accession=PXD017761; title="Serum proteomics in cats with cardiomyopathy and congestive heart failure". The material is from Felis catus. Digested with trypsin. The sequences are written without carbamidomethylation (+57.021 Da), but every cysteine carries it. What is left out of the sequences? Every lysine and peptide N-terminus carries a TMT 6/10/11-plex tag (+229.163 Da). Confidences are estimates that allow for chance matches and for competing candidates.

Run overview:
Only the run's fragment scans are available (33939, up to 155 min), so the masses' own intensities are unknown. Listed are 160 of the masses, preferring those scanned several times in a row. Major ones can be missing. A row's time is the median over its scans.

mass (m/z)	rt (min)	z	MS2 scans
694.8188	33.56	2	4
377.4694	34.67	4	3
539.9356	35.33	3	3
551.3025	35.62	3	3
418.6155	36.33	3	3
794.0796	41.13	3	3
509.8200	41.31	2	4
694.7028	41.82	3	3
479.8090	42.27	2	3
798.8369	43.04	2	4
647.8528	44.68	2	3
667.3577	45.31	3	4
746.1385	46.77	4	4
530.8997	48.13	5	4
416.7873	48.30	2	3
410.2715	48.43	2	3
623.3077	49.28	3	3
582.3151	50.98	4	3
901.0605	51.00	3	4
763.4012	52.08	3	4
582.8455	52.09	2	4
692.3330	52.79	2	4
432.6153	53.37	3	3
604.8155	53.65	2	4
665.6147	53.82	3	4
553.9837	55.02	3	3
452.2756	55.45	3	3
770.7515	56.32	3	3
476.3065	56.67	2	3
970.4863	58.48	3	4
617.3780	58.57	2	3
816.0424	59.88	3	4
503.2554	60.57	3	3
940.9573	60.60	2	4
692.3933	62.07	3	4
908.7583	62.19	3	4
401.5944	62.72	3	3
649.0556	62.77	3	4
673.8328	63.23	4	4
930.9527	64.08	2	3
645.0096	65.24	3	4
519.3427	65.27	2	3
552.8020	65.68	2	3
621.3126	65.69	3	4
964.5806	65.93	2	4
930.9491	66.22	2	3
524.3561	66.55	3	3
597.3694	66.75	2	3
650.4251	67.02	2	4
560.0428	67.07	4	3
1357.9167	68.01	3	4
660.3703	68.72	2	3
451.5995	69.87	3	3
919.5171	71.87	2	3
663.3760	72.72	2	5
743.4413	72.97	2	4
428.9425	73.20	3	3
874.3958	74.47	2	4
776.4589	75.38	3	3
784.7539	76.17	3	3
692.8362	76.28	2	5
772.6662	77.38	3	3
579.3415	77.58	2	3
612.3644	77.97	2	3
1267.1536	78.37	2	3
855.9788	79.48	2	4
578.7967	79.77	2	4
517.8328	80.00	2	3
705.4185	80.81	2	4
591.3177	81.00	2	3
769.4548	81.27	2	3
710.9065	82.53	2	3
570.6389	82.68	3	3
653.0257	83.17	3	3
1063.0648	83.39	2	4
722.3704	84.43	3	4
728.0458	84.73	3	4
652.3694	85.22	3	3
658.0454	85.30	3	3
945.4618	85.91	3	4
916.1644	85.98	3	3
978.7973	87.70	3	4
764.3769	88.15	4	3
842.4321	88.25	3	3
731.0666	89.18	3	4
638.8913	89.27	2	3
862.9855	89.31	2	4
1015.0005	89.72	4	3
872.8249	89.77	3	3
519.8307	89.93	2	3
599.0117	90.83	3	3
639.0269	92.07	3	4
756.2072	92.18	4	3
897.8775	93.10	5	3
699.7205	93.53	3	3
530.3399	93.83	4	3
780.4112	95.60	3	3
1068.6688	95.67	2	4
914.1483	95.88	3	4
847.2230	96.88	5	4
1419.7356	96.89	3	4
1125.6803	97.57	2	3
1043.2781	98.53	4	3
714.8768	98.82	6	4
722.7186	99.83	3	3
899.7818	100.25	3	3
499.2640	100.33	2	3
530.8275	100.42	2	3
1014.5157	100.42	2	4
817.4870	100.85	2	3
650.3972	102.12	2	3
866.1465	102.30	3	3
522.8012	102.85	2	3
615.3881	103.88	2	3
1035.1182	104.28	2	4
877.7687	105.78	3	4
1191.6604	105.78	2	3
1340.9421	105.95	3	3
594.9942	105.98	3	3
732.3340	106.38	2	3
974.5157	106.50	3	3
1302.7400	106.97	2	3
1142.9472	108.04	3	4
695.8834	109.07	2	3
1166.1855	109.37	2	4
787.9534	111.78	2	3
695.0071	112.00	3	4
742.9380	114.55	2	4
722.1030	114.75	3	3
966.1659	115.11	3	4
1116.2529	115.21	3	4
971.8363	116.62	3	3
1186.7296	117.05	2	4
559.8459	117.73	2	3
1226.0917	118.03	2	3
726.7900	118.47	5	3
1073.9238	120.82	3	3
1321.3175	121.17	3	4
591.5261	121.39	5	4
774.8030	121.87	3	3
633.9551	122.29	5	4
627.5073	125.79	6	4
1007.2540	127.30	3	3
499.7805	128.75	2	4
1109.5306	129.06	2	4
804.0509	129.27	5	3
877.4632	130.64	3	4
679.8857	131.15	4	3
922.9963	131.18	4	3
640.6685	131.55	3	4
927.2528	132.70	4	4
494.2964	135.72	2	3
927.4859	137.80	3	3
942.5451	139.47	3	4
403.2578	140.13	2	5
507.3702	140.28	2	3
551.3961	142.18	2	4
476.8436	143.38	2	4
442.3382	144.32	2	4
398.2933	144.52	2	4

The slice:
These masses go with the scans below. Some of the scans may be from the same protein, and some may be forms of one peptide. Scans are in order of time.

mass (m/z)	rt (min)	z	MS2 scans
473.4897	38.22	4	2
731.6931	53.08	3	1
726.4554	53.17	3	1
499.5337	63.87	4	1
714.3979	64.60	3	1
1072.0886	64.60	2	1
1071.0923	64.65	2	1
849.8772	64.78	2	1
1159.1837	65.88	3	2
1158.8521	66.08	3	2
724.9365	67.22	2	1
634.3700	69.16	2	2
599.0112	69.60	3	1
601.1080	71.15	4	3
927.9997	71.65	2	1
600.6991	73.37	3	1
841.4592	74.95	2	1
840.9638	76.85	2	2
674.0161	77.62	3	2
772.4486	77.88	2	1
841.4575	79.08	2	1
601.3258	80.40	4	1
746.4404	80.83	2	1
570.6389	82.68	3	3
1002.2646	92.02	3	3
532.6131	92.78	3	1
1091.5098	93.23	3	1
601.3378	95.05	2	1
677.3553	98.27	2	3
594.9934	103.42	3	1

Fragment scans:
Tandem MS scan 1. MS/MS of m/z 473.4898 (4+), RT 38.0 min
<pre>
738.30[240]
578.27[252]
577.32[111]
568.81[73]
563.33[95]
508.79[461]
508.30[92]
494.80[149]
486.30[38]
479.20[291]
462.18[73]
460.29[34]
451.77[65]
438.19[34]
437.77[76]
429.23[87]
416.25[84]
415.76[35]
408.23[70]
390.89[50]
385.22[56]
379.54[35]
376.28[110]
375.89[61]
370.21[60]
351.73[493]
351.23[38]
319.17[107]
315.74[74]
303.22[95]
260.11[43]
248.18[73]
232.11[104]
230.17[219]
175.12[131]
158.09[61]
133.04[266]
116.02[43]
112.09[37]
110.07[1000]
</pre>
Ions assigned: 175.12 is y1 +R, 319.17 is y3 +GS, 479.20 is y4 +C, 578.27 is y5 +V, 738.30 is y6 +C, 438.19 is y7^2+ +H, 351.73 is b2^2+ +KN(deam), 416.25 is b3^2+ +E, 451.77 is b4^2+ +A, 508.79 is b5^2+ +N, 577.32 is b6^2+ +H, 385.22 is b6^3+, 158.09 is y1-NH3, 462.18 is y4-NH3, 568.81 is b6-NH3^2+, 232.11 is int. CV-CO, 260.11 is int. CV, 110.07 is immonium H, 112.09 is immonium R-NH3, 133.04 is immonium C(cam), 230.17 is whole tag
Putative peptide: KN(deam)EANHCVCGSR (98%)
From: Pregnancy zone protein-like (PZP, A0ABI7YCX2)

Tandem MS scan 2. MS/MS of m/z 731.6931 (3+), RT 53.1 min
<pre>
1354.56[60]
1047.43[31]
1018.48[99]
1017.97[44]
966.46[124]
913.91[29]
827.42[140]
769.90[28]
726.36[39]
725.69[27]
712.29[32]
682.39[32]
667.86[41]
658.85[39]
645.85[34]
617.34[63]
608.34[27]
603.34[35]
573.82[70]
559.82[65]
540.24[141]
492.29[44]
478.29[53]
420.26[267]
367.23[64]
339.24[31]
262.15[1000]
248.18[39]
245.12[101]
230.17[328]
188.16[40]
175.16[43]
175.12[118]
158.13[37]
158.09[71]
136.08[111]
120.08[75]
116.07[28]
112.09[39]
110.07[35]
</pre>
Ions assigned: 175.12 is y1 +R, 262.15 is y2 +S, 540.24 is y4 +YD, 712.29 is y6 +GD, 1047.43 is y9 +STF, 1354.56 is y12 +GSY, 367.23 is b1 +H, 420.26 is b3^2+ +KD, 492.29 is b5^2+ +GS, 573.82 is b6^2+ +Y, 617.34 is b7^2+ +S, 667.86 is b8^2+ +T, 769.90 is b10^2+ +FG, 827.42 is b11^2+ +D, 966.46 is b13^2+ +YD, 158.09 is y1-NH3, 245.12 is y2-NH3, 658.85 is b8-H2O^2+, 339.24 is a1, 725.69 is prec-H2O^3+, 110.07 is immonium H, 112.09 is immonium R-NH3, 120.08 is immonium F, 136.08 is immonium Y, 230.17 is whole tag
Putative peptide: HKDGSYSTFGDYDSR (99%)
From: Pregnancy zone protein-like (PZP, A0ABI7YCX2)

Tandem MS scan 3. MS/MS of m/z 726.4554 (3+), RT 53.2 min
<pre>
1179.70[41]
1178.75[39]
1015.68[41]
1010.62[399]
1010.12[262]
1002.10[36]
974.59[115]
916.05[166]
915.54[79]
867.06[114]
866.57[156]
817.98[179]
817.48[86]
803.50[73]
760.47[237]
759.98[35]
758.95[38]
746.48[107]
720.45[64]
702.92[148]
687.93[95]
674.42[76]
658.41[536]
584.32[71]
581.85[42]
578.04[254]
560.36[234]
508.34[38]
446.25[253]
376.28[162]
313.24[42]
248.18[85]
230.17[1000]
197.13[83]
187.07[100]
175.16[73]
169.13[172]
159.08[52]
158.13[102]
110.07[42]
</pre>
Ions assigned: 376.28 is y1 +K, 658.41 is y4 +PGQ, 1015.68 is y5 +K, 508.34 is y5^2+, 1178.75 is y6 +Y, 687.93 is y8^2+ +PV, 866.57 is y9^2+ +K, 578.04 is y9^3+, 446.25 is b2 +TD, 803.50 is b3 +K, 581.85 is b6^2+ +PVY, 760.47 is b7^2+ +K, 915.54 is y10-NH3^2+, 720.45 is prec-H2O^3+, 230.17 is whole tag, 916.05 is y10-NH3^2+ M+1
Putative peptide: TDKPVYKPGQK (99%)
From: Pregnancy zone protein-like (PZP, A0ABI7YCX2)

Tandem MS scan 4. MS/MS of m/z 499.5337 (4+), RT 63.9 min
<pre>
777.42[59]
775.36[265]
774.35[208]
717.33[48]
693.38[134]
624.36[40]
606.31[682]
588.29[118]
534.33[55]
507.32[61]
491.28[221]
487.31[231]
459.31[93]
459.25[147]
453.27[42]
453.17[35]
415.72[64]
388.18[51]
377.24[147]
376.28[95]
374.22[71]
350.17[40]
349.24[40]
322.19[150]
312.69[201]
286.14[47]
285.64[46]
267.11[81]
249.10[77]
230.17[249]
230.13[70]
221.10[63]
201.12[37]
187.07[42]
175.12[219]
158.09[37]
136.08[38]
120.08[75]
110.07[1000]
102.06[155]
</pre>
Ions assigned: 376.28 is y1 +K, 507.32 is y2 +M, 693.38 is y4 +GE, 415.72 is y5^2+ +H, 374.22 is b2 +SG, 487.31 is b3 +I, 624.36 is b4 +H, 312.69 is b4^2+, 453.27 is b7-H2O^2+, 459.31 is a3, 453.17 is int. EHGE, 102.06 is immonium E, 110.07 is immonium H, 230.17 is whole tag
Putative peptide: SGIHVLSIEHGEMK (99%)
From: Pregnancy zone protein-like (PZP, A0ABI7YCX2)
Probable second peptide in the scan: FNDLGEEHFR, 3+, precursor 498.25. Ions: 175.12 is y1, 322.19 is y2, 459.25 is y3, 491.28 is b2, 588.29 is y4, 606.31 is b3, 717.33 is y5, 774.35 is y6

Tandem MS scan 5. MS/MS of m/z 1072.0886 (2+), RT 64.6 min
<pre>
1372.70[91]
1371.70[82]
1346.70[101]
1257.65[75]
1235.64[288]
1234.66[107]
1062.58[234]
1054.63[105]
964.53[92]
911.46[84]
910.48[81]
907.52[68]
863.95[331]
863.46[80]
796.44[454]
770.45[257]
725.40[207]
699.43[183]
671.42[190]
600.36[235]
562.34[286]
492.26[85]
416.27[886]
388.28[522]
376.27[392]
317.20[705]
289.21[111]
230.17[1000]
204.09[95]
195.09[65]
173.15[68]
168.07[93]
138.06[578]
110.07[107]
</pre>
Ions assigned: 376.27 is y1 +K, 562.34 is y3 +GE, 725.40 is y4 +Y, 796.44 is y5 +A, 911.46 is y6 +N(deam), 1235.64 is y10, 1372.70 is y11 +H, 863.95 is y15^2+, 317.20 is b1 +S, 416.27 is b2 +V, 600.36 is b4 +PS, 699.43 is b5 +V, 770.45 is b6 +A, 907.52 is b7 +H, 964.53 is b8 +G, 1346.70 is b12, 289.21 is a1, 388.28 is a2, 1062.58 is prec-H2O^2+, 195.09 is int. HG, 110.07 is immonium H, 230.17 is whole tag
Putative peptide: SVPSVAHGGPLN(deam)AYGEK at M+1 (90%)
From: Pregnancy zone protein-like (PZP, A0ABI7YCX2)

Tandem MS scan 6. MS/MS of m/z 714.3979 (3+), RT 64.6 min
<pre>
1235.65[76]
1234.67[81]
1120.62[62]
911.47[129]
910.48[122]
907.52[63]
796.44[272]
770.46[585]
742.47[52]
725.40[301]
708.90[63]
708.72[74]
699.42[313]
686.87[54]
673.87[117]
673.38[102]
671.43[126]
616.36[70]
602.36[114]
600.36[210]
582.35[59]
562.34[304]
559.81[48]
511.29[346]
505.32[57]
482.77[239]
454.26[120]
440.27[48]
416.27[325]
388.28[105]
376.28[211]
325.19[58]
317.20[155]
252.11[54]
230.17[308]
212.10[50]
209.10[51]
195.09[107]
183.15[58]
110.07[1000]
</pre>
Ions assigned: 376.28 is y1 +K, 505.32 is y2 +E, 562.34 is y3 +G, 725.40 is y4 +Y, 796.44 is y5 +A, 910.48 is y6 +N, 1120.62 is y8 +PL, 1234.67 is y10 +GG, 317.20 is b1 +S, 416.27 is b2 +V, 600.36 is b4 +PS, 699.42 is b5 +V, 770.46 is b6 +A, 907.52 is b7 +H, 454.26 is b7^2+, 482.77 is b8^2+ +G, 511.29 is b9^2+ +G, 559.81 is b10^2+ +P, 616.36 is b11^2+ +L, 673.38 is b12^2+ +N, 708.90 is b13^2+ +A, 582.35 is b4-H2O, 388.28 is a2, 671.43 is a5, 742.47 is a6, 708.72 is prec-NH3^3+, 195.09 is int. HG, 209.10 is int. AH, 212.10 is int. GGP, 252.11 is int. HGG, 325.19 is int. PLN, 110.07 is immonium H, 230.17 is whole tag, 673.87 is b12^2+ M+1
Putative peptide: SVPSVAHGGPLNAYGEK (99%)
From: Pregnancy zone protein-like (PZP, A0ABI7YCX2)

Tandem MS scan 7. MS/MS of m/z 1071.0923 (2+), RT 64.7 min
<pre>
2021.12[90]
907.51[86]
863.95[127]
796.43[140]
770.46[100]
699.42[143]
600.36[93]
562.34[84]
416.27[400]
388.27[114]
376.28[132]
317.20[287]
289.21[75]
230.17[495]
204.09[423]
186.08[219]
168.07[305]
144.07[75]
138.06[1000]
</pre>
Same neutral mass as scan 6, at another charge and at about the same time. Shared peaks include scan 6's b2, b4, b5, b6, b7, y1, y3 and y5.
Ions assigned: 376.28 is y1 +K, 562.34 is y3 +GE, 796.43 is y5 +AY, 317.20 is b1 +S, 416.27 is b2 +V, 600.36 is b4 +PS, 699.42 is b5 +V, 770.46 is b6 +A, 907.51 is b7 +H, 289.21 is a1, 388.27 is a2, 230.17 is whole tag
Putative peptide: SVPSVAHGGPLNAYGEK (99%)
From: Pregnancy zone protein-like (PZP, A0ABI7YCX2)

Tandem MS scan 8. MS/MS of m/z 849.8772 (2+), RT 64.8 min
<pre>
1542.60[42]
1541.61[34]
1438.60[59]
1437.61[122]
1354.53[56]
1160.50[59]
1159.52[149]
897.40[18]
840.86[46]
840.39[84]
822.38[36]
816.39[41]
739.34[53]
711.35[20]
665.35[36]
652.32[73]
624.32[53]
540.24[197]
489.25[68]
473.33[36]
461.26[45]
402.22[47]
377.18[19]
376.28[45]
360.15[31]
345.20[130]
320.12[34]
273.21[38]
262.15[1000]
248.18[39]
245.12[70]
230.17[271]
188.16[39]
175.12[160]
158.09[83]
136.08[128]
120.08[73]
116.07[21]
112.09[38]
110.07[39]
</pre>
Compared with scan 2, this peptide measures about 494.32 Da lighter. Shared peaks include that scan's y1, y2 and y4.
Ions assigned: 175.12 is y1 +R, 262.15 is y2 +S, 377.18 is y3 +D, 540.24 is y4 +Y, 345.20 is b1 +D, 402.22 is b2 +G, 489.25 is b3 +S, 652.32 is b4 +Y, 739.34 is b5 +S, 840.39 is b6 +T, 1159.52 is b9 +FGD, 1437.61 is b11 +YD, 158.09 is y1-NH3, 245.12 is y2-NH3, 360.15 is y3-NH3, 822.38 is b6-H2O, 461.26 is a3, 624.32 is a4, 711.35 is a5, 840.86 is prec-H2O^2+, 320.12 is int. FGD, 112.09 is immonium R-NH3, 120.08 is immonium F, 136.08 is immonium Y, 230.17 is whole tag
Putative peptide: DGSYSTFGDYDSR (99%)
From: Pregnancy zone protein-like (PZP, A0ABI7YCX2)

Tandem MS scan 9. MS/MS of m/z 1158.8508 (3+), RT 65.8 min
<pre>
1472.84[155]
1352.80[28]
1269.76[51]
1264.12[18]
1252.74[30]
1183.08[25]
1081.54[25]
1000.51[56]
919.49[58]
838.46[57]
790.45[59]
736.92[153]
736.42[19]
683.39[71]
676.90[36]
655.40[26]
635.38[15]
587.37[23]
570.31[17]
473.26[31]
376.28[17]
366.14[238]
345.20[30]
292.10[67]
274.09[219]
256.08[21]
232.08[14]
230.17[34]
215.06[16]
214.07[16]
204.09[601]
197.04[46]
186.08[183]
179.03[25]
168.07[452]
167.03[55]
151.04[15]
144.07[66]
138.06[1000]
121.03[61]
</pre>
Ions assigned: 376.28 is y1 +K, 587.37 is y3 +PN, 345.20 is b1 +D, 473.26 is b2 +Q, 570.31 is b3 +P, 683.39 is b4 +I, 655.40 is a4, 138.06 is ox HexNAc fragment, 144.07 is ox HexNAc fragment, 168.07 is ox HexNAc-2H2O, 186.08 is ox HexNAc-H2O, 204.09 is ox HexNAc, 274.09 is ox NeuAc-H2O, 292.10 is ox NeuAc, 366.14 is ox HexHexNAc, 635.38 is Y0^2+, 736.92 is Y1^2+, 838.46 is Y2^2+, 919.49 is Y3^2+, 1000.51 is Y4^2+, 1081.54 is Y5^2+, 1269.76 is Y0, 1472.84 is Y1, 230.17 is whole tag
Putative peptide: DQPIPN(HexNAc4Hex5NeuAc2)K (90%)
From: Pregnancy zone protein-like (PZP, A0ABI7YCX2)

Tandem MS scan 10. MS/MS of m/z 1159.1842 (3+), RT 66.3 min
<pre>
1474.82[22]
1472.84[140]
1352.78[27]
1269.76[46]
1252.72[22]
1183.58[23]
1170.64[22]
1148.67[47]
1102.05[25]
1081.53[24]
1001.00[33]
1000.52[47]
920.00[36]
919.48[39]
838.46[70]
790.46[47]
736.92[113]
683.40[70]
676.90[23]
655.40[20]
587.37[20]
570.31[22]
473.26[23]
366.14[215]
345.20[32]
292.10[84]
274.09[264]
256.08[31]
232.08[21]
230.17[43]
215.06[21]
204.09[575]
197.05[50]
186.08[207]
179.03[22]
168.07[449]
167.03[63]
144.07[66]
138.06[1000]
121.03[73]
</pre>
Ions assigned: 587.37 is y3 +PNK, 345.20 is b1 +D, 473.26 is b2 +Q, 570.31 is b3 +P, 683.40 is b4 +I, 655.40 is a4, 138.06 is ox HexNAc fragment, 144.07 is ox HexNAc fragment, 168.07 is ox HexNAc-2H2O, 186.08 is ox HexNAc-H2O, 204.09 is ox HexNAc, 274.09 is ox NeuAc-H2O, 292.10 is ox NeuAc, 366.14 is ox HexHexNAc, 736.92 is Y1^2+, 838.46 is Y2^2+, 919.48 is Y3^2+, 1000.52 is Y4^2+, 1081.53 is Y5^2+, 1269.76 is Y0, 1472.84 is Y1, 230.17 is whole tag
Putative peptide: DQPIPN(HexNAc4Hex5NeuAc2)K at M+1 (90%)
From: Pregnancy zone protein-like (PZP, A0ABI7YCX2)

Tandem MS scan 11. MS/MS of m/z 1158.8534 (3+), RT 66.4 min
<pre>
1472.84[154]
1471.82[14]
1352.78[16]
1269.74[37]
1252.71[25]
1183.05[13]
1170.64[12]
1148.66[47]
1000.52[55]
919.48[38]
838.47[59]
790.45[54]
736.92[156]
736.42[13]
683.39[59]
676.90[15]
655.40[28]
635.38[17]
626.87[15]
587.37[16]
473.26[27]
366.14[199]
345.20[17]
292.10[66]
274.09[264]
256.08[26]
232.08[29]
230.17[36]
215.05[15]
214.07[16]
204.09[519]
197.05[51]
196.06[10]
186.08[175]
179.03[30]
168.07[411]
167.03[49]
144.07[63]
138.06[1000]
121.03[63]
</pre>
Ions assigned: 587.37 is y3 +PNK, 345.20 is b1 +D, 473.26 is b2 +Q, 683.39 is b4 +PI, 655.40 is a4, 138.06 is ox HexNAc fragment, 144.07 is ox HexNAc fragment, 168.07 is ox HexNAc-2H2O, 186.08 is ox HexNAc-H2O, 204.09 is ox HexNAc, 274.09 is ox NeuAc-H2O, 292.10 is ox NeuAc, 366.14 is ox HexHexNAc, 635.38 is Y0^2+, 736.92 is Y1^2+, 838.47 is Y2^2+, 919.48 is Y3^2+, 1000.52 is Y4^2+, 1269.74 is Y0, 1472.84 is Y1, 230.17 is whole tag
Putative peptide: DQPIPN(HexNAc4Hex5NeuAc2)K (90%)
From: Pregnancy zone protein-like (PZP, A0ABI7YCX2)

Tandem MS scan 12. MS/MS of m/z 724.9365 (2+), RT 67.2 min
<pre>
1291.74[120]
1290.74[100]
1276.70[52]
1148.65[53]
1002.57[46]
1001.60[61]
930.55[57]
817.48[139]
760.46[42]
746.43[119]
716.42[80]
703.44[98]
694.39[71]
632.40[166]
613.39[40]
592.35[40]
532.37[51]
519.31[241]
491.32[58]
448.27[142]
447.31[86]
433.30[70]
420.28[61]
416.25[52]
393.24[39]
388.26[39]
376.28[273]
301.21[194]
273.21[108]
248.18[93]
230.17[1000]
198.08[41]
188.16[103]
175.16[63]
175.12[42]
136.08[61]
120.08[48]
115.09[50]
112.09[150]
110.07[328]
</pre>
Ions assigned: 376.28 is y1 +K, 447.31 is y2 +A, 746.43 is y5 +GNQ, 817.48 is y6 +A, 930.55 is y7 +L, 1001.60 is y8 +A, 1148.65 is y9 +F, 301.21 is b1 +A, 448.27 is b2 +F, 519.31 is b3 +A, 632.40 is b4 +L, 703.44 is b5 +A, 760.46 is b6 +G, 1002.57 is b8 +NQ, 273.21 is a1, 420.28 is a2, 491.32 is a3, 716.42 is prec-NH3^2+, 120.08 is immonium F, 230.17 is whole tag
Putative peptide: AFALAGNQAK (99%)
From: Pregnancy zone protein-like (PZP, A0ABI7YCX2)

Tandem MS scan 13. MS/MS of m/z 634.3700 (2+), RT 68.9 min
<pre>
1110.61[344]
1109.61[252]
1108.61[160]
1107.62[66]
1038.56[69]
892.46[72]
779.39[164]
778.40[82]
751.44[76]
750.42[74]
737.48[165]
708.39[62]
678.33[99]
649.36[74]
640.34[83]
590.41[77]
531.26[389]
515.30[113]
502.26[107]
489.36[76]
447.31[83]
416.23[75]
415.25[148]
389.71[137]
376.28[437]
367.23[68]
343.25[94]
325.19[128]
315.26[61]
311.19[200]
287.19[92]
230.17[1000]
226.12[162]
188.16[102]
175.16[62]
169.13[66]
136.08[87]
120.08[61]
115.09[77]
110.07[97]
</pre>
Ions assigned: 376.28 is y1 +K, 489.36 is y2 +L, 590.41 is y3 +T, 737.48 is y4 +F, 287.19 is b1 +G, 416.23 is b2 +E, 531.26 is b3 +D, 678.33 is b4 +F, 892.46 is b6 +TL, 120.08 is immonium F, 230.17 is whole tag
Putative peptide: GEDFTLK (99%)
From: Pregnancy zone protein-like (PZP, A0ABI7YCX2)

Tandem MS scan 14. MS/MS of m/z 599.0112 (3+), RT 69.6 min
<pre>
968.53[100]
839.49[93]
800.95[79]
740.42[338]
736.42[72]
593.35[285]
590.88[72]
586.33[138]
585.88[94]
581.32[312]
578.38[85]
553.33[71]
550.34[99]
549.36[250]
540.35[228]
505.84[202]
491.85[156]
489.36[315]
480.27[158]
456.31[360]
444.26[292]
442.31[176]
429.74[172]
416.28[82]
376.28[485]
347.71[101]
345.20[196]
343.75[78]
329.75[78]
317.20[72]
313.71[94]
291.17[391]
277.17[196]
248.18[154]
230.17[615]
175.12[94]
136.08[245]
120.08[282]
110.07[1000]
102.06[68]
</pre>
Ions assigned: 376.28 is y1 +K, 489.36 is y2 +I, 313.71 is y3^2+ +H, 317.20 is b1 +S, 480.27 is b2 +Y, 593.35 is b3 +I, 740.42 is b4 +F, 839.49 is b5 +V, 968.53 is b6 +E, 102.06 is immonium E, 110.07 is immonium H, 120.08 is immonium F, 136.08 is immonium Y, 230.17 is whole tag
Putative peptide: SYIFVENSHIK (99%)
From: Pregnancy zone protein-like (PZP, A0ABI7YCX2)

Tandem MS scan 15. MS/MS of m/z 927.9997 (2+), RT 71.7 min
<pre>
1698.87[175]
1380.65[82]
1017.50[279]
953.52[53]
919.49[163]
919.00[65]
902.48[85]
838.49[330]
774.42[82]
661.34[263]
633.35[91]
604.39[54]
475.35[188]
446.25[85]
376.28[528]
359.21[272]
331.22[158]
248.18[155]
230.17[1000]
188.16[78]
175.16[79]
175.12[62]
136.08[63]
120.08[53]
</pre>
Ions assigned: 376.28 is y1 +K, 475.35 is y2 +V, 604.39 is y3 +E, 838.49 is y5 +SF, 953.52 is y6 +N(deam), 359.21 is b1 +E, 446.25 is b2 +S, 661.34 is b5 +GGT, 774.42 is b6 +L, 902.48 is b7 +Q, 1017.50 is b8 +N(deam), 1380.65 is b11 +SFE, 331.22 is a1, 633.35 is a5, 919.00 is prec-H2O^2+, 919.49 is prec-NH3^2+, 120.08 is immonium F, 230.17 is whole tag
Putative peptide: ESGGTLQN(deam)SFEVK (99%)
From: Pregnancy zone protein-like (PZP, A0ABI7YCX2)

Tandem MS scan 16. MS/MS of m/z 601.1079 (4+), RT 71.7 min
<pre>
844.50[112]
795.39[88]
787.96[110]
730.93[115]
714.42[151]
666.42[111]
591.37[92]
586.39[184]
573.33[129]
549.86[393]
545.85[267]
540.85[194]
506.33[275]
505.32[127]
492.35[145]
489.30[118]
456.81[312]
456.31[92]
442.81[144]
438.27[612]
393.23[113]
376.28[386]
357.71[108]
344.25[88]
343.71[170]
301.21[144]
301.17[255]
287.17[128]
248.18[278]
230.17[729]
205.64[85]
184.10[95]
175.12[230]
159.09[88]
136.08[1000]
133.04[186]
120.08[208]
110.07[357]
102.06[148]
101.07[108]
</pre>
Ions assigned: 376.28 is y1 +K, 505.32 is y2 +E, 489.30 is y4^2+ +KD, 545.85 is y5^2+ +L, 666.42 is y7^2+ +QI, 730.93 is y8^2+ +E, 787.96 is y9^2+ +N, 844.50 is y10^2+ +L, 301.21 is b1 +A, 438.27 is b2 +H, 301.17 is b3^2+ +Y, 714.42 is b4 +I, 357.71 is b4^2+, 573.33 is a3, 101.07 is immonium Q, 102.06 is immonium E, 110.07 is immonium H, 136.08 is immonium Y, 230.17 is whole tag
Putative peptide: AHYILNEQILKDEK (99%)
From: Pregnancy zone protein-like (PZP, A0ABI7YCX2)

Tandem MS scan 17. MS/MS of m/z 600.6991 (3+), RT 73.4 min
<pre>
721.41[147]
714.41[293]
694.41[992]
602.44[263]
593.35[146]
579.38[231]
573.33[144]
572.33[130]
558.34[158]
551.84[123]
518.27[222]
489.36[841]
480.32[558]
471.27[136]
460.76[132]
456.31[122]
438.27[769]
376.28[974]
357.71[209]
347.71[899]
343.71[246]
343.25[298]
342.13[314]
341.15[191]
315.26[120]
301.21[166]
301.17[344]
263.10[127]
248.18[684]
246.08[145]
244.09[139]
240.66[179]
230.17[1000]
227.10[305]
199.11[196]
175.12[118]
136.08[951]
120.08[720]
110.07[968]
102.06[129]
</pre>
Compared with scan 16, the neutral mass is about 601.33 Da lighter. Recurring here: scan 16's b1, b2, b3^2+, b4, b4^2+ and y1.
Ions assigned: 376.28 is y1 +K, 489.36 is y2 +L, 602.44 is y3 +I, 301.21 is b1 +A, 438.27 is b2 +H, 301.17 is b3^2+ +Y, 714.41 is b4 +I, 357.71 is b4^2+, 471.27 is b6^2+ +LN, 573.33 is a3, 244.09 is int. NE, 102.06 is immonium E, 110.07 is immonium H, 136.08 is immonium Y, 230.17 is whole tag
Putative peptide: AHYILNEQILK (99%)
From: Pregnancy zone protein-like (PZP, A0ABI7YCX2)

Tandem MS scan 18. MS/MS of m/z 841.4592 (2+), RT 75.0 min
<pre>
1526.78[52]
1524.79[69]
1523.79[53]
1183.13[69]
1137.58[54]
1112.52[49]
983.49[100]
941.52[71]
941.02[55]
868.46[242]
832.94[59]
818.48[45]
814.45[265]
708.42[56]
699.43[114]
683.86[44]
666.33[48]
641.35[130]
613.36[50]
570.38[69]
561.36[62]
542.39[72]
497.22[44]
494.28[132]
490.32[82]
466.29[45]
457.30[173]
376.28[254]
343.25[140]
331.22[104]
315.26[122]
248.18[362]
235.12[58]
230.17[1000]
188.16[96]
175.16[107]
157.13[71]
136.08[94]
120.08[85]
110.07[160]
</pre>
Ions assigned: 376.28 is y1 +K, 490.32 is y2 +N, 561.36 is y3 +A, 708.42 is y4 +F, 868.46 is y5 +C, 983.49 is y6 +N(deam), 1112.52 is y7 +E, 343.25 is b1 +I, 457.30 is b2 +N, 570.38 is b3 +I, 699.43 is b4 +E, 814.45 is b5 +N(deam), 315.26 is a1, 542.39 is a3, 832.94 is prec-NH3^2+, 120.08 is immonium F, 230.17 is whole tag
Putative peptide: INIEN(deam)CFANK (99%)
From: Pregnancy zone protein-like (PZP, A0ABI7YCX2)

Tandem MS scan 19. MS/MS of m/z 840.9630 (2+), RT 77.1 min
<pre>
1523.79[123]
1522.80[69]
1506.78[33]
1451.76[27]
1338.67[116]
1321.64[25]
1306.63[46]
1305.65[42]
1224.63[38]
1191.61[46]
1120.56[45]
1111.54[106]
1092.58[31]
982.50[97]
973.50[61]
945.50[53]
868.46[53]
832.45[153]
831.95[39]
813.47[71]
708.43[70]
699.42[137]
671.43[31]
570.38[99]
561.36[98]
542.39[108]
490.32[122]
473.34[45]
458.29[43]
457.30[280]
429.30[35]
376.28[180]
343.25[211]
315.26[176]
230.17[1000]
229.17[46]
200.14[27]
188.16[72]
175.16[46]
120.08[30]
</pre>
Against scan 18, this peptide measures about 0.99 Da lighter. The peaks in common include scan 18's b2, b3, b4, y1, y2, y3, y4 and y5. Moved by the same mass: that scan's b5 to 813.47, y6 to 982.50, y7 to 1111.54.
Ions assigned: 376.28 is y1 +K, 490.32 is y2 +N, 561.36 is y3 +A, 708.43 is y4 +F, 868.46 is y5 +C, 982.50 is y6 +N, 1111.54 is y7 +E, 1224.63 is y8 +I, 1338.67 is y9 +N, 343.25 is b1 +I, 457.30 is b2 +N, 570.38 is b3 +I, 699.42 is b4 +E, 813.47 is b5 +N, 973.50 is b6 +C, 1120.56 is b7 +F, 1191.61 is b8 +A, 1305.65 is b9 +N, 1321.64 is y9-NH3, 315.26 is a1, 429.30 is a2, 542.39 is a3, 671.43 is a4, 945.50 is a6, 1092.58 is a7, 831.95 is prec-H2O^2+, 832.45 is prec-NH3^2+, 120.08 is immonium F, 230.17 is whole tag
Putative peptide: INIENCFANK (99%)
From: Pregnancy zone protein-like (PZP, A0ABI7YCX2)

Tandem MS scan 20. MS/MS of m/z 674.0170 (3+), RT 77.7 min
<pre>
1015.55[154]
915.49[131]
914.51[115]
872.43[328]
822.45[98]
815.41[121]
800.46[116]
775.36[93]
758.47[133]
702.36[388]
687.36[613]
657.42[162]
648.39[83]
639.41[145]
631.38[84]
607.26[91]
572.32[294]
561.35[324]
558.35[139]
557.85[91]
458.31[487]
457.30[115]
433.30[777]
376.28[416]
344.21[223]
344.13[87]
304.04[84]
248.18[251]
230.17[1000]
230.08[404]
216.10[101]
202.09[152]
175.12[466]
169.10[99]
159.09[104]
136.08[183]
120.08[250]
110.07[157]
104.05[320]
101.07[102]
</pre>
Ions assigned: 175.12 is y1 +R, 702.36 is y6, 915.49 is y8 +NV, 775.36 is y14^2+, 558.35 is b3 +IQS, 657.42 is b4 +V, 758.47 is b5 +T, 639.41 is b4-H2O, 101.07 is immonium Q, 104.05 is immonium M, 230.17 is whole tag
Putative peptide: IQSVTMSENVPAMVER (85%)
From: Pregnancy zone protein-like (PZP, A0ABI7YCX2)

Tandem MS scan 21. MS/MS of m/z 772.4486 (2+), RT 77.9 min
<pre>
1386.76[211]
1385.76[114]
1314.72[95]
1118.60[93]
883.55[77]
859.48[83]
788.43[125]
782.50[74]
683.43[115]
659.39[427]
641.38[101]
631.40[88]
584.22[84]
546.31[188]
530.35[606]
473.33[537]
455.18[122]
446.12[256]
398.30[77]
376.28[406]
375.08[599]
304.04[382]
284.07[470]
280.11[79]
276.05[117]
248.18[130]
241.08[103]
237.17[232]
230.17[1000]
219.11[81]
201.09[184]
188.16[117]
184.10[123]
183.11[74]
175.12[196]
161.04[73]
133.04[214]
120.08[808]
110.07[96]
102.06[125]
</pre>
Ions assigned: 175.12 is y1 +R, 1118.60 is y10, 683.43 is b5, 782.50 is b6 +V, 883.55 is b7 +T, 398.30 is a2, 133.04 is immonium C(cam), 230.17 is whole tag
Putative peptide: PVSGLVTINVCR (85%)
From: Pregnancy zone protein-like (PZP, A0ABI7YCX2)

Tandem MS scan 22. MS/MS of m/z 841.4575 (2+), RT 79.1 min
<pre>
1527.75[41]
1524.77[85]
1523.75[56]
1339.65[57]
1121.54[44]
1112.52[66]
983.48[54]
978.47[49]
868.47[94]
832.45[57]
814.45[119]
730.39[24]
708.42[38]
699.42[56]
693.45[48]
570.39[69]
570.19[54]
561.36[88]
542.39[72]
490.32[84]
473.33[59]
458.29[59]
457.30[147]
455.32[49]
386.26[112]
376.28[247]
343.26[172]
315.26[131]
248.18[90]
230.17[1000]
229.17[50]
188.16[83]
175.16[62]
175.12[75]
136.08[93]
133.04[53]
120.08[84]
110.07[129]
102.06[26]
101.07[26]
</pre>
Same precursor as scan 18, but 4 min later. Shared peaks include scan 18's b5, y1, y2, y3, y4, y5, y6 and y7.
Ions assigned: 376.28 is y1 +K, 490.32 is y2 +N, 561.36 is y3 +A, 708.42 is y4 +F, 868.47 is y5 +C, 983.48 is y6 +N(deam), 1112.52 is y7 +E, 1339.65 is y9 +NI, 343.26 is b1 +I, 457.30 is b2 +N, 570.39 is b3 +I, 699.42 is b4 +E, 814.45 is b5 +N(deam), 1121.54 is b7 +CF, 315.26 is a1, 542.39 is a3, 832.45 is prec-H2O^2+, 102.06 is immonium E, 120.08 is immonium F, 133.04 is immonium C(cam), 230.17 is whole tag
Putative peptide: INIEN(deam)CFANK (99%)
From: Pregnancy zone protein-like (PZP, A0ABI7YCX2)

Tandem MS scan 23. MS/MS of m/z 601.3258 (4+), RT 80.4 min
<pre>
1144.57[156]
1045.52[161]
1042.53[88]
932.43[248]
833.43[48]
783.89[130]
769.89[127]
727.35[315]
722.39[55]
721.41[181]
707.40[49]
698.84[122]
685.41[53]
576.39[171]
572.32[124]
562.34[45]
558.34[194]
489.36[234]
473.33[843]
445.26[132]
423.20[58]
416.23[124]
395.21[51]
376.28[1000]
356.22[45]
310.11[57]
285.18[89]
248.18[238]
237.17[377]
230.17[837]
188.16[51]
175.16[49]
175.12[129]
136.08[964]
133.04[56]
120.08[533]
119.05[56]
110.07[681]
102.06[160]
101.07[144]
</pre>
Ions assigned: 376.28 is y1 +K, 473.33 is y2 +P, 237.17 is y2^2+, 932.43 is b6, 1045.52 is b7 +I, 1144.57 is b8 +V, 698.84 is b10^2+ +HN(deam), 727.35 is b11^2+ +G, 783.89 is b12^2+ +I, 833.43 is b13^2+ +V, 310.11 is int. HN(deam)G, 423.20 is int. HN(deam)GI, 102.06 is immonium E, 110.07 is immonium H, 133.04 is immonium C(cam), 136.08 is immonium Y, 230.17 is whole tag
Putative peptide: CINAEDIVHN(deam)GIVYTPK (95%)
From: Pregnancy zone protein-like (PZP, A0ABI7YCX2)

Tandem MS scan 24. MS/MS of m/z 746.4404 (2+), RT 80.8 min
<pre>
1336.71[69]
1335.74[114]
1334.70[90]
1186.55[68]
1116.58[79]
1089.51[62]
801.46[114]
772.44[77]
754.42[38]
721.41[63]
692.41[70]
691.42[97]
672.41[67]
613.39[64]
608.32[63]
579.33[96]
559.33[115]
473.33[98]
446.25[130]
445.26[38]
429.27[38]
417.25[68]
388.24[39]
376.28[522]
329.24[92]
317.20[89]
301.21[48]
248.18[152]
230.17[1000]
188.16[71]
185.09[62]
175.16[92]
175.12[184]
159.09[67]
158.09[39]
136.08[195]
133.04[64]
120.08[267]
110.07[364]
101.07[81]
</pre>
Ions assigned: 376.28 is y1 +K, 691.42 is y4 +SLD, 317.20 is b1 +S, 446.25 is b2 +E, 559.33 is b3 +L, 672.41 is b4 +L, 801.46 is b5 +E, 1116.58 is b8 +SLD, 579.33 is y8-H2O^2+, 230.17 is whole tag
Putative peptide: SELLESLDK (99%)
From: Pregnancy zone protein-like (PZP, A0ABI7YCX2)

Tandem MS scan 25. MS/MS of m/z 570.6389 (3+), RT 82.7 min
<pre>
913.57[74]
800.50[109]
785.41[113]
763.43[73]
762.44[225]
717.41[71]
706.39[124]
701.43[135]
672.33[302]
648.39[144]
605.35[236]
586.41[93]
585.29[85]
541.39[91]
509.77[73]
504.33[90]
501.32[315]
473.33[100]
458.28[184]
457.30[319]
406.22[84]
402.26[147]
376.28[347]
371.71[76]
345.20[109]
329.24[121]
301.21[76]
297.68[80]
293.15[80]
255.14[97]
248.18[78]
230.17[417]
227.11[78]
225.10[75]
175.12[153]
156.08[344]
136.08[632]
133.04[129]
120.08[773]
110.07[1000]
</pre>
Ions assigned: 175.12 is y1 +R, 585.29 is y4 +HCI, 293.15 is y4^2+, 672.33 is y5 +S, 785.41 is y6 +L, 301.21 is b1 +A, 402.26 is b2 +T, 501.32 is b3 +V, 648.39 is b4 +F, 762.44 is b5 +N, 473.33 is a3, 225.10 is int. SH, 110.07 is immonium H, 120.08 is immonium F, 133.04 is immonium C(cam), 136.08 is immonium Y, 230.17 is whole tag
Putative peptide: ATVFNYLSHCIR (99%)
From: Pregnancy zone protein-like (PZP, A0ABI7YCX2)

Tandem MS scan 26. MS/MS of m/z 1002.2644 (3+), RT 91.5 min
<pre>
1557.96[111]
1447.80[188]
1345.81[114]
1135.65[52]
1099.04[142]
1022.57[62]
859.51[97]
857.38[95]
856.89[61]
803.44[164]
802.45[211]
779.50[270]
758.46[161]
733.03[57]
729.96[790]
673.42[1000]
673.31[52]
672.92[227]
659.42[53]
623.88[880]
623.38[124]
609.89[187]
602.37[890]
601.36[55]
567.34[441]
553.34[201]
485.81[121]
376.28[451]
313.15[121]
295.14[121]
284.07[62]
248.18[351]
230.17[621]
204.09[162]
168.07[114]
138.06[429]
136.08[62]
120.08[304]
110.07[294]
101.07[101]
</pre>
Ions assigned: 376.28 is y1 +K, 602.37 is y3 +PE, 758.46 is y5 +GV, 859.51 is y6 +T, 1022.57 is y7 +Y, 1135.65 is y8 +L, 1447.80 is y11 +PSQ, 485.81 is b5^2+, 567.34 is b6^2+ +Y, 623.88 is b7^2+ +L, 1345.81 is b8 +V, 673.42 is b8^2+, 729.96 is b9^2+ +L, 1557.96 is b10 +V, 779.50 is b10^2+, 295.14 is int. PSQ-H2O, 313.15 is int. PSQ, 101.07 is immonium Q, 136.08 is immonium Y, 230.17 is whole tag
Putative peptide: ASKPQYLVLVPSQLYTGVPEK (99%)
From: Pregnancy zone protein-like (PZP, A0ABI7YCX2)

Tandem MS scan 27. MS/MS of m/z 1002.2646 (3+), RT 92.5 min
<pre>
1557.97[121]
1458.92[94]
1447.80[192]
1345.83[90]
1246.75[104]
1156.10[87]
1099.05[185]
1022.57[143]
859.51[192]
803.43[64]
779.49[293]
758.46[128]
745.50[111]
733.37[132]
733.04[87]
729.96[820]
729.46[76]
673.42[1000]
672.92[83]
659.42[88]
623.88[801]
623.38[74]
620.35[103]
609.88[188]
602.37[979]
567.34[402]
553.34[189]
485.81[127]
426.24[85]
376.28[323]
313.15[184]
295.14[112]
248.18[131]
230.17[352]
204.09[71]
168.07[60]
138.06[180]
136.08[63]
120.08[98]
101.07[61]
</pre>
Same precursor as scan 26. The peaks in common include that scan's b10, b10^2+, y1, y3, y5, y6, y7 and y11.
Ions assigned: 376.28 is y1 +K, 602.37 is y3 +PE, 758.46 is y5 +GV, 859.51 is y6 +T, 1022.57 is y7 +Y, 1447.80 is y11, 745.50 is b3 +ASK, 485.81 is b5^2+ +PQ, 567.34 is b6^2+ +Y, 1246.75 is b7 +L, 623.88 is b7^2+, 1345.83 is b8 +V, 673.42 is b8^2+, 1458.92 is b9 +L, 729.96 is b9^2+, 1557.97 is b10 +V, 779.49 is b10^2+, 295.14 is int. PSQ-H2O, 313.15 is int. PSQ, 426.24 is int. PSQL, 101.07 is immonium Q, 136.08 is immonium Y, 230.17 is whole tag
Putative peptide: ASKPQYLVLVPSQLYTGVPEK (99%)
From: Pregnancy zone protein-like (PZP, A0ABI7YCX2)

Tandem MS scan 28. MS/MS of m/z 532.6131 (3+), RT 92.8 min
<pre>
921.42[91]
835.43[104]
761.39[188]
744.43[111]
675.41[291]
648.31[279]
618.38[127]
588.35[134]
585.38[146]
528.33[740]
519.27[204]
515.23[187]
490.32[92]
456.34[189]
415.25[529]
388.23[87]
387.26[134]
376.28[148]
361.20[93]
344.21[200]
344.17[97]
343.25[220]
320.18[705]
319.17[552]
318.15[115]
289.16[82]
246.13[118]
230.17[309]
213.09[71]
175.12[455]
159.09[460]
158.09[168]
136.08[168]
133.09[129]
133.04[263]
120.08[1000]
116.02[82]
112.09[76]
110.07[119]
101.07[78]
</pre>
Ions assigned: 175.12 is y1 +R, 361.20 is y2 +W, 519.27 is y4 +SA, 648.31 is y5 +E, 761.39 is y6 +L, 921.42 is y7 +C, 344.21 is b1 +N, 415.25 is b2 +A, 528.33 is b3 +L, 675.41 is b4 +F, 835.43 is b5 +C, 158.09 is y1-NH3, 344.17 is y2-NH3, 387.26 is a2, 112.09 is immonium R-NH3, 120.08 is immonium F, 133.04 is immonium C(cam), 159.09 is immonium W, 230.17 is whole tag
Putative peptide: NALFCLESAWR (99%)
From: Pregnancy zone protein-like (PZP, A0ABI7YCX2)

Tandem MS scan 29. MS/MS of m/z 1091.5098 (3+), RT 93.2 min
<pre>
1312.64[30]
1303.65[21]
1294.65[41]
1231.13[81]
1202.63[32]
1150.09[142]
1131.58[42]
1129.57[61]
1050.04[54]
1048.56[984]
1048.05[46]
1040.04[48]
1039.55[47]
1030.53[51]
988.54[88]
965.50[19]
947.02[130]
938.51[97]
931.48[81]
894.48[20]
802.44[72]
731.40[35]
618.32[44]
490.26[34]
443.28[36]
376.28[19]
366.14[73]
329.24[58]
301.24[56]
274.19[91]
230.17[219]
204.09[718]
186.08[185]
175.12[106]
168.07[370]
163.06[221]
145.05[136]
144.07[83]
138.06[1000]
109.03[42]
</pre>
Ions assigned: 175.12 is y1 +R, 274.19 is y2 +V, 490.26 is y4 +SE, 618.32 is y5 +Q, 731.40 is y6 +L, 802.44 is y7 +A, 931.48 is y8 +E, 1131.58 is y10 +TV, 1202.63 is y11 +A, 329.24 is b1 +V, 443.28 is b2 +N, 301.24 is a1, 138.06 is ox HexNAc fragment, 144.07 is ox HexNAc fragment, 168.07 is ox HexNAc-2H2O, 186.08 is ox HexNAc-H2O, 204.09 is ox HexNAc, 366.14 is ox HexHexNAc, 947.02 is Y0^2+, 1048.56 is Y1^2+, 1150.09 is Y2^2+, 1231.13 is Y3^2+, 230.17 is whole tag
Putative peptide: VN(HexNAc2Hex6)FTATVEALQSEVR at M+1 (90%)
From: Pregnancy zone protein-like (PZP, A0ABI7YCX2)

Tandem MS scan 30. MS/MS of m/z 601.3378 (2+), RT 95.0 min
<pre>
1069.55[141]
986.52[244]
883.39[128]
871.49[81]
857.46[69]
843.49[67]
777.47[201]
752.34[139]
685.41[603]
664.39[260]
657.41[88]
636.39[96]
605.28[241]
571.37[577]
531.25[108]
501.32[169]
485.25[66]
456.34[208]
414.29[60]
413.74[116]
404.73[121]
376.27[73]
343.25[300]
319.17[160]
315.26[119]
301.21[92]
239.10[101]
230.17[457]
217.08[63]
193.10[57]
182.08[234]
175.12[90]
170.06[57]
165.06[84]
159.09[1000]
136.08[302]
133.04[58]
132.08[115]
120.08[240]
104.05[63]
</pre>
Ions assigned: 182.08 is y1 +Y, 239.10 is y2 +G, 301.21 is b1 +A, 414.29 is b2 +I, 501.32 is b3 +S, 664.39 is b4 +Y, 777.47 is b5 +L, 636.39 is a4, 136.08 is immonium Y, 230.17 is whole tag
Putative peptide: AISYLVSGY (99%)
From: Pregnancy zone protein-like (PZP, A0ABI7YCX2)

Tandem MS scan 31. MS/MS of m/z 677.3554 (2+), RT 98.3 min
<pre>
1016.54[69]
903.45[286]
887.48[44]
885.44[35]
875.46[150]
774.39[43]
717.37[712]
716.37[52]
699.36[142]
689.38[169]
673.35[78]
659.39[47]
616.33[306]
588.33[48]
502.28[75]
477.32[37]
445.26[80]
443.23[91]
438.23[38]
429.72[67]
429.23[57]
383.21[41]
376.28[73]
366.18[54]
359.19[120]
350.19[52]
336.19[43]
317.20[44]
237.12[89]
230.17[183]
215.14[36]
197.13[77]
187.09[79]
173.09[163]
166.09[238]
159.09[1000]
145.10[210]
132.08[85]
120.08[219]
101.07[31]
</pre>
Ions assigned: 166.09 is y1 +F, 237.12 is y2 +A, 317.20 is b1 +S, 445.26 is b2 +Q, 502.28 is b3 +G, 616.33 is b4 +N, 717.37 is b5 +T, 903.45 is b6 +W, 1016.54 is b7 +L, 699.36 is b5-H2O, 885.44 is b6-H2O, 588.33 is a4, 689.38 is a5, 875.46 is a6, 145.10 is int. TA-CO, 173.09 is int. TA, 197.13 is int. LT-H2O, 215.14 is int. LT, 101.07 is immonium Q, 120.08 is immonium F, 159.09 is immonium W, 230.17 is whole tag
Putative peptide: SQGNTWLTAF (99%)
From: Pregnancy zone protein-like (PZP, A0ABI7YCX2)

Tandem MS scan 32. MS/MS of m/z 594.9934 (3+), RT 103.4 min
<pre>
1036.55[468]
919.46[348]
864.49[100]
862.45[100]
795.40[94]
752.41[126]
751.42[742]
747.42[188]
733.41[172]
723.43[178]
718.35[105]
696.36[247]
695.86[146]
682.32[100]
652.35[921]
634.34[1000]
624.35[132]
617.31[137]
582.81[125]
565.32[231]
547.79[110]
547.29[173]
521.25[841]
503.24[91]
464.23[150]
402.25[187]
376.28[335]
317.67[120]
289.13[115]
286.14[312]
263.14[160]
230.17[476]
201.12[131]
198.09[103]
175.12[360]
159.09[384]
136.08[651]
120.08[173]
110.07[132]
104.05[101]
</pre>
Ions assigned: 175.12 is y1 +R, 464.23 is y4 +SAM, 521.25 is y5 +G, 634.34 is y6 +L, 317.67 is y6^2+, 747.42 is y7 +I, 862.45 is y8 +D, 919.46 is y9 +G, 402.25 is b2 +AT, 565.32 is b3 +Y, 652.35 is b4 +S, 751.42 is b5 +V, 864.49 is b6 +L, 1036.55 is b8 +GD, 289.13 is y2-NH3, 503.24 is y5-H2O, 617.31 is y6-NH3, 733.41 is b5-H2O, 624.35 is a4, 723.43 is a5, 286.14 is int. LGD, 104.05 is immonium M, 136.08 is immonium Y, 230.17 is whole tag
Putative peptide: ATYSVLGDILGSAMR (99%)
From: Pregnancy zone protein-like (PZP, A0ABI7YCX2)

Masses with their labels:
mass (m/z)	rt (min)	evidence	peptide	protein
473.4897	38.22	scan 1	KN(deam)EANHCVCGSR	PZP
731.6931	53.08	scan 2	HKDGSYSTFGDYDSR	PZP
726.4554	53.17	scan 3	TDKPVYKPGQK	PZP
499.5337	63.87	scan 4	SGIHVLSIEHGEMK	PZP
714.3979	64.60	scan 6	SVPSVAHGGPLNAYGEK	PZP
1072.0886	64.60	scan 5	SVPSVAHGGPLN(deam)AYGEK at M+1	PZP
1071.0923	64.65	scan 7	SVPSVAHGGPLNAYGEK	PZP
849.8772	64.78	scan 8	DGSYSTFGDYDSR	PZP
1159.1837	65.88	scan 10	DQPIPN(HexNAc4Hex5NeuAc2)K at M+1	PZP
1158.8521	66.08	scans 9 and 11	DQPIPN(HexNAc4Hex5NeuAc2)K	PZP
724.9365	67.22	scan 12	AFALAGNQAK	PZP
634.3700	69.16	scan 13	GEDFTLK	PZP
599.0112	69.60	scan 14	SYIFVENSHIK	PZP
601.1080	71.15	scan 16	AHYILNEQILKDEK	PZP
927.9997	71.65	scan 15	ESGGTLQN(deam)SFEVK	PZP
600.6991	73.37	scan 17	AHYILNEQILK	PZP
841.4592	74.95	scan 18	INIEN(deam)CFANK	PZP
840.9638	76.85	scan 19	INIENCFANK	PZP
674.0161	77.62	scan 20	IQSVTMSENVPAMVER	PZP
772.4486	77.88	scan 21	PVSGLVTINVCR	PZP
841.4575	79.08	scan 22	INIEN(deam)CFANK	PZP
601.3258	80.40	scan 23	CINAEDIVHN(deam)GIVYTPK	PZP
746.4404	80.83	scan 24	SELLESLDK	PZP
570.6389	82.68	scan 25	ATVFNYLSHCIR	PZP
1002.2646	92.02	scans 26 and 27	ASKPQYLVLVPSQLYTGVPEK	PZP
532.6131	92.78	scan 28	NALFCLESAWR	PZP
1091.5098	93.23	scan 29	VN(HexNAc2Hex6)FTATVEALQSEVR at M+1	PZP
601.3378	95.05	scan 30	AISYLVSGY	PZP
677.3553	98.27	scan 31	SQGNTWLTAF	PZP
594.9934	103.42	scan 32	ATYSVLGDILGSAMR	PZP

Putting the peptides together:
- Scans 1, 2, 3, 4, 5, 6, 7, 8, 9, 10, 11, 12, 13, 14, 15, 16, 17, 18, 19, 20, 21, 22, 23, 24, 25, 26, 27, 28, 29, 30, 31 and 32: 25 peptides of Pregnancy zone protein-like (PZP, A0ABI7YCX2). These scans cover residues 25-45, 130-140, 207-219, 256-267, 374-380, 476-489, 506-519, 556-565, 624-657, 717-732, 812-830, 848-859, 875-889, 953-967, 1011-1019, 1027-1051, 1061-1071, 1130-1140, 1161-1170 and 1172-1180 of its 1485 residues.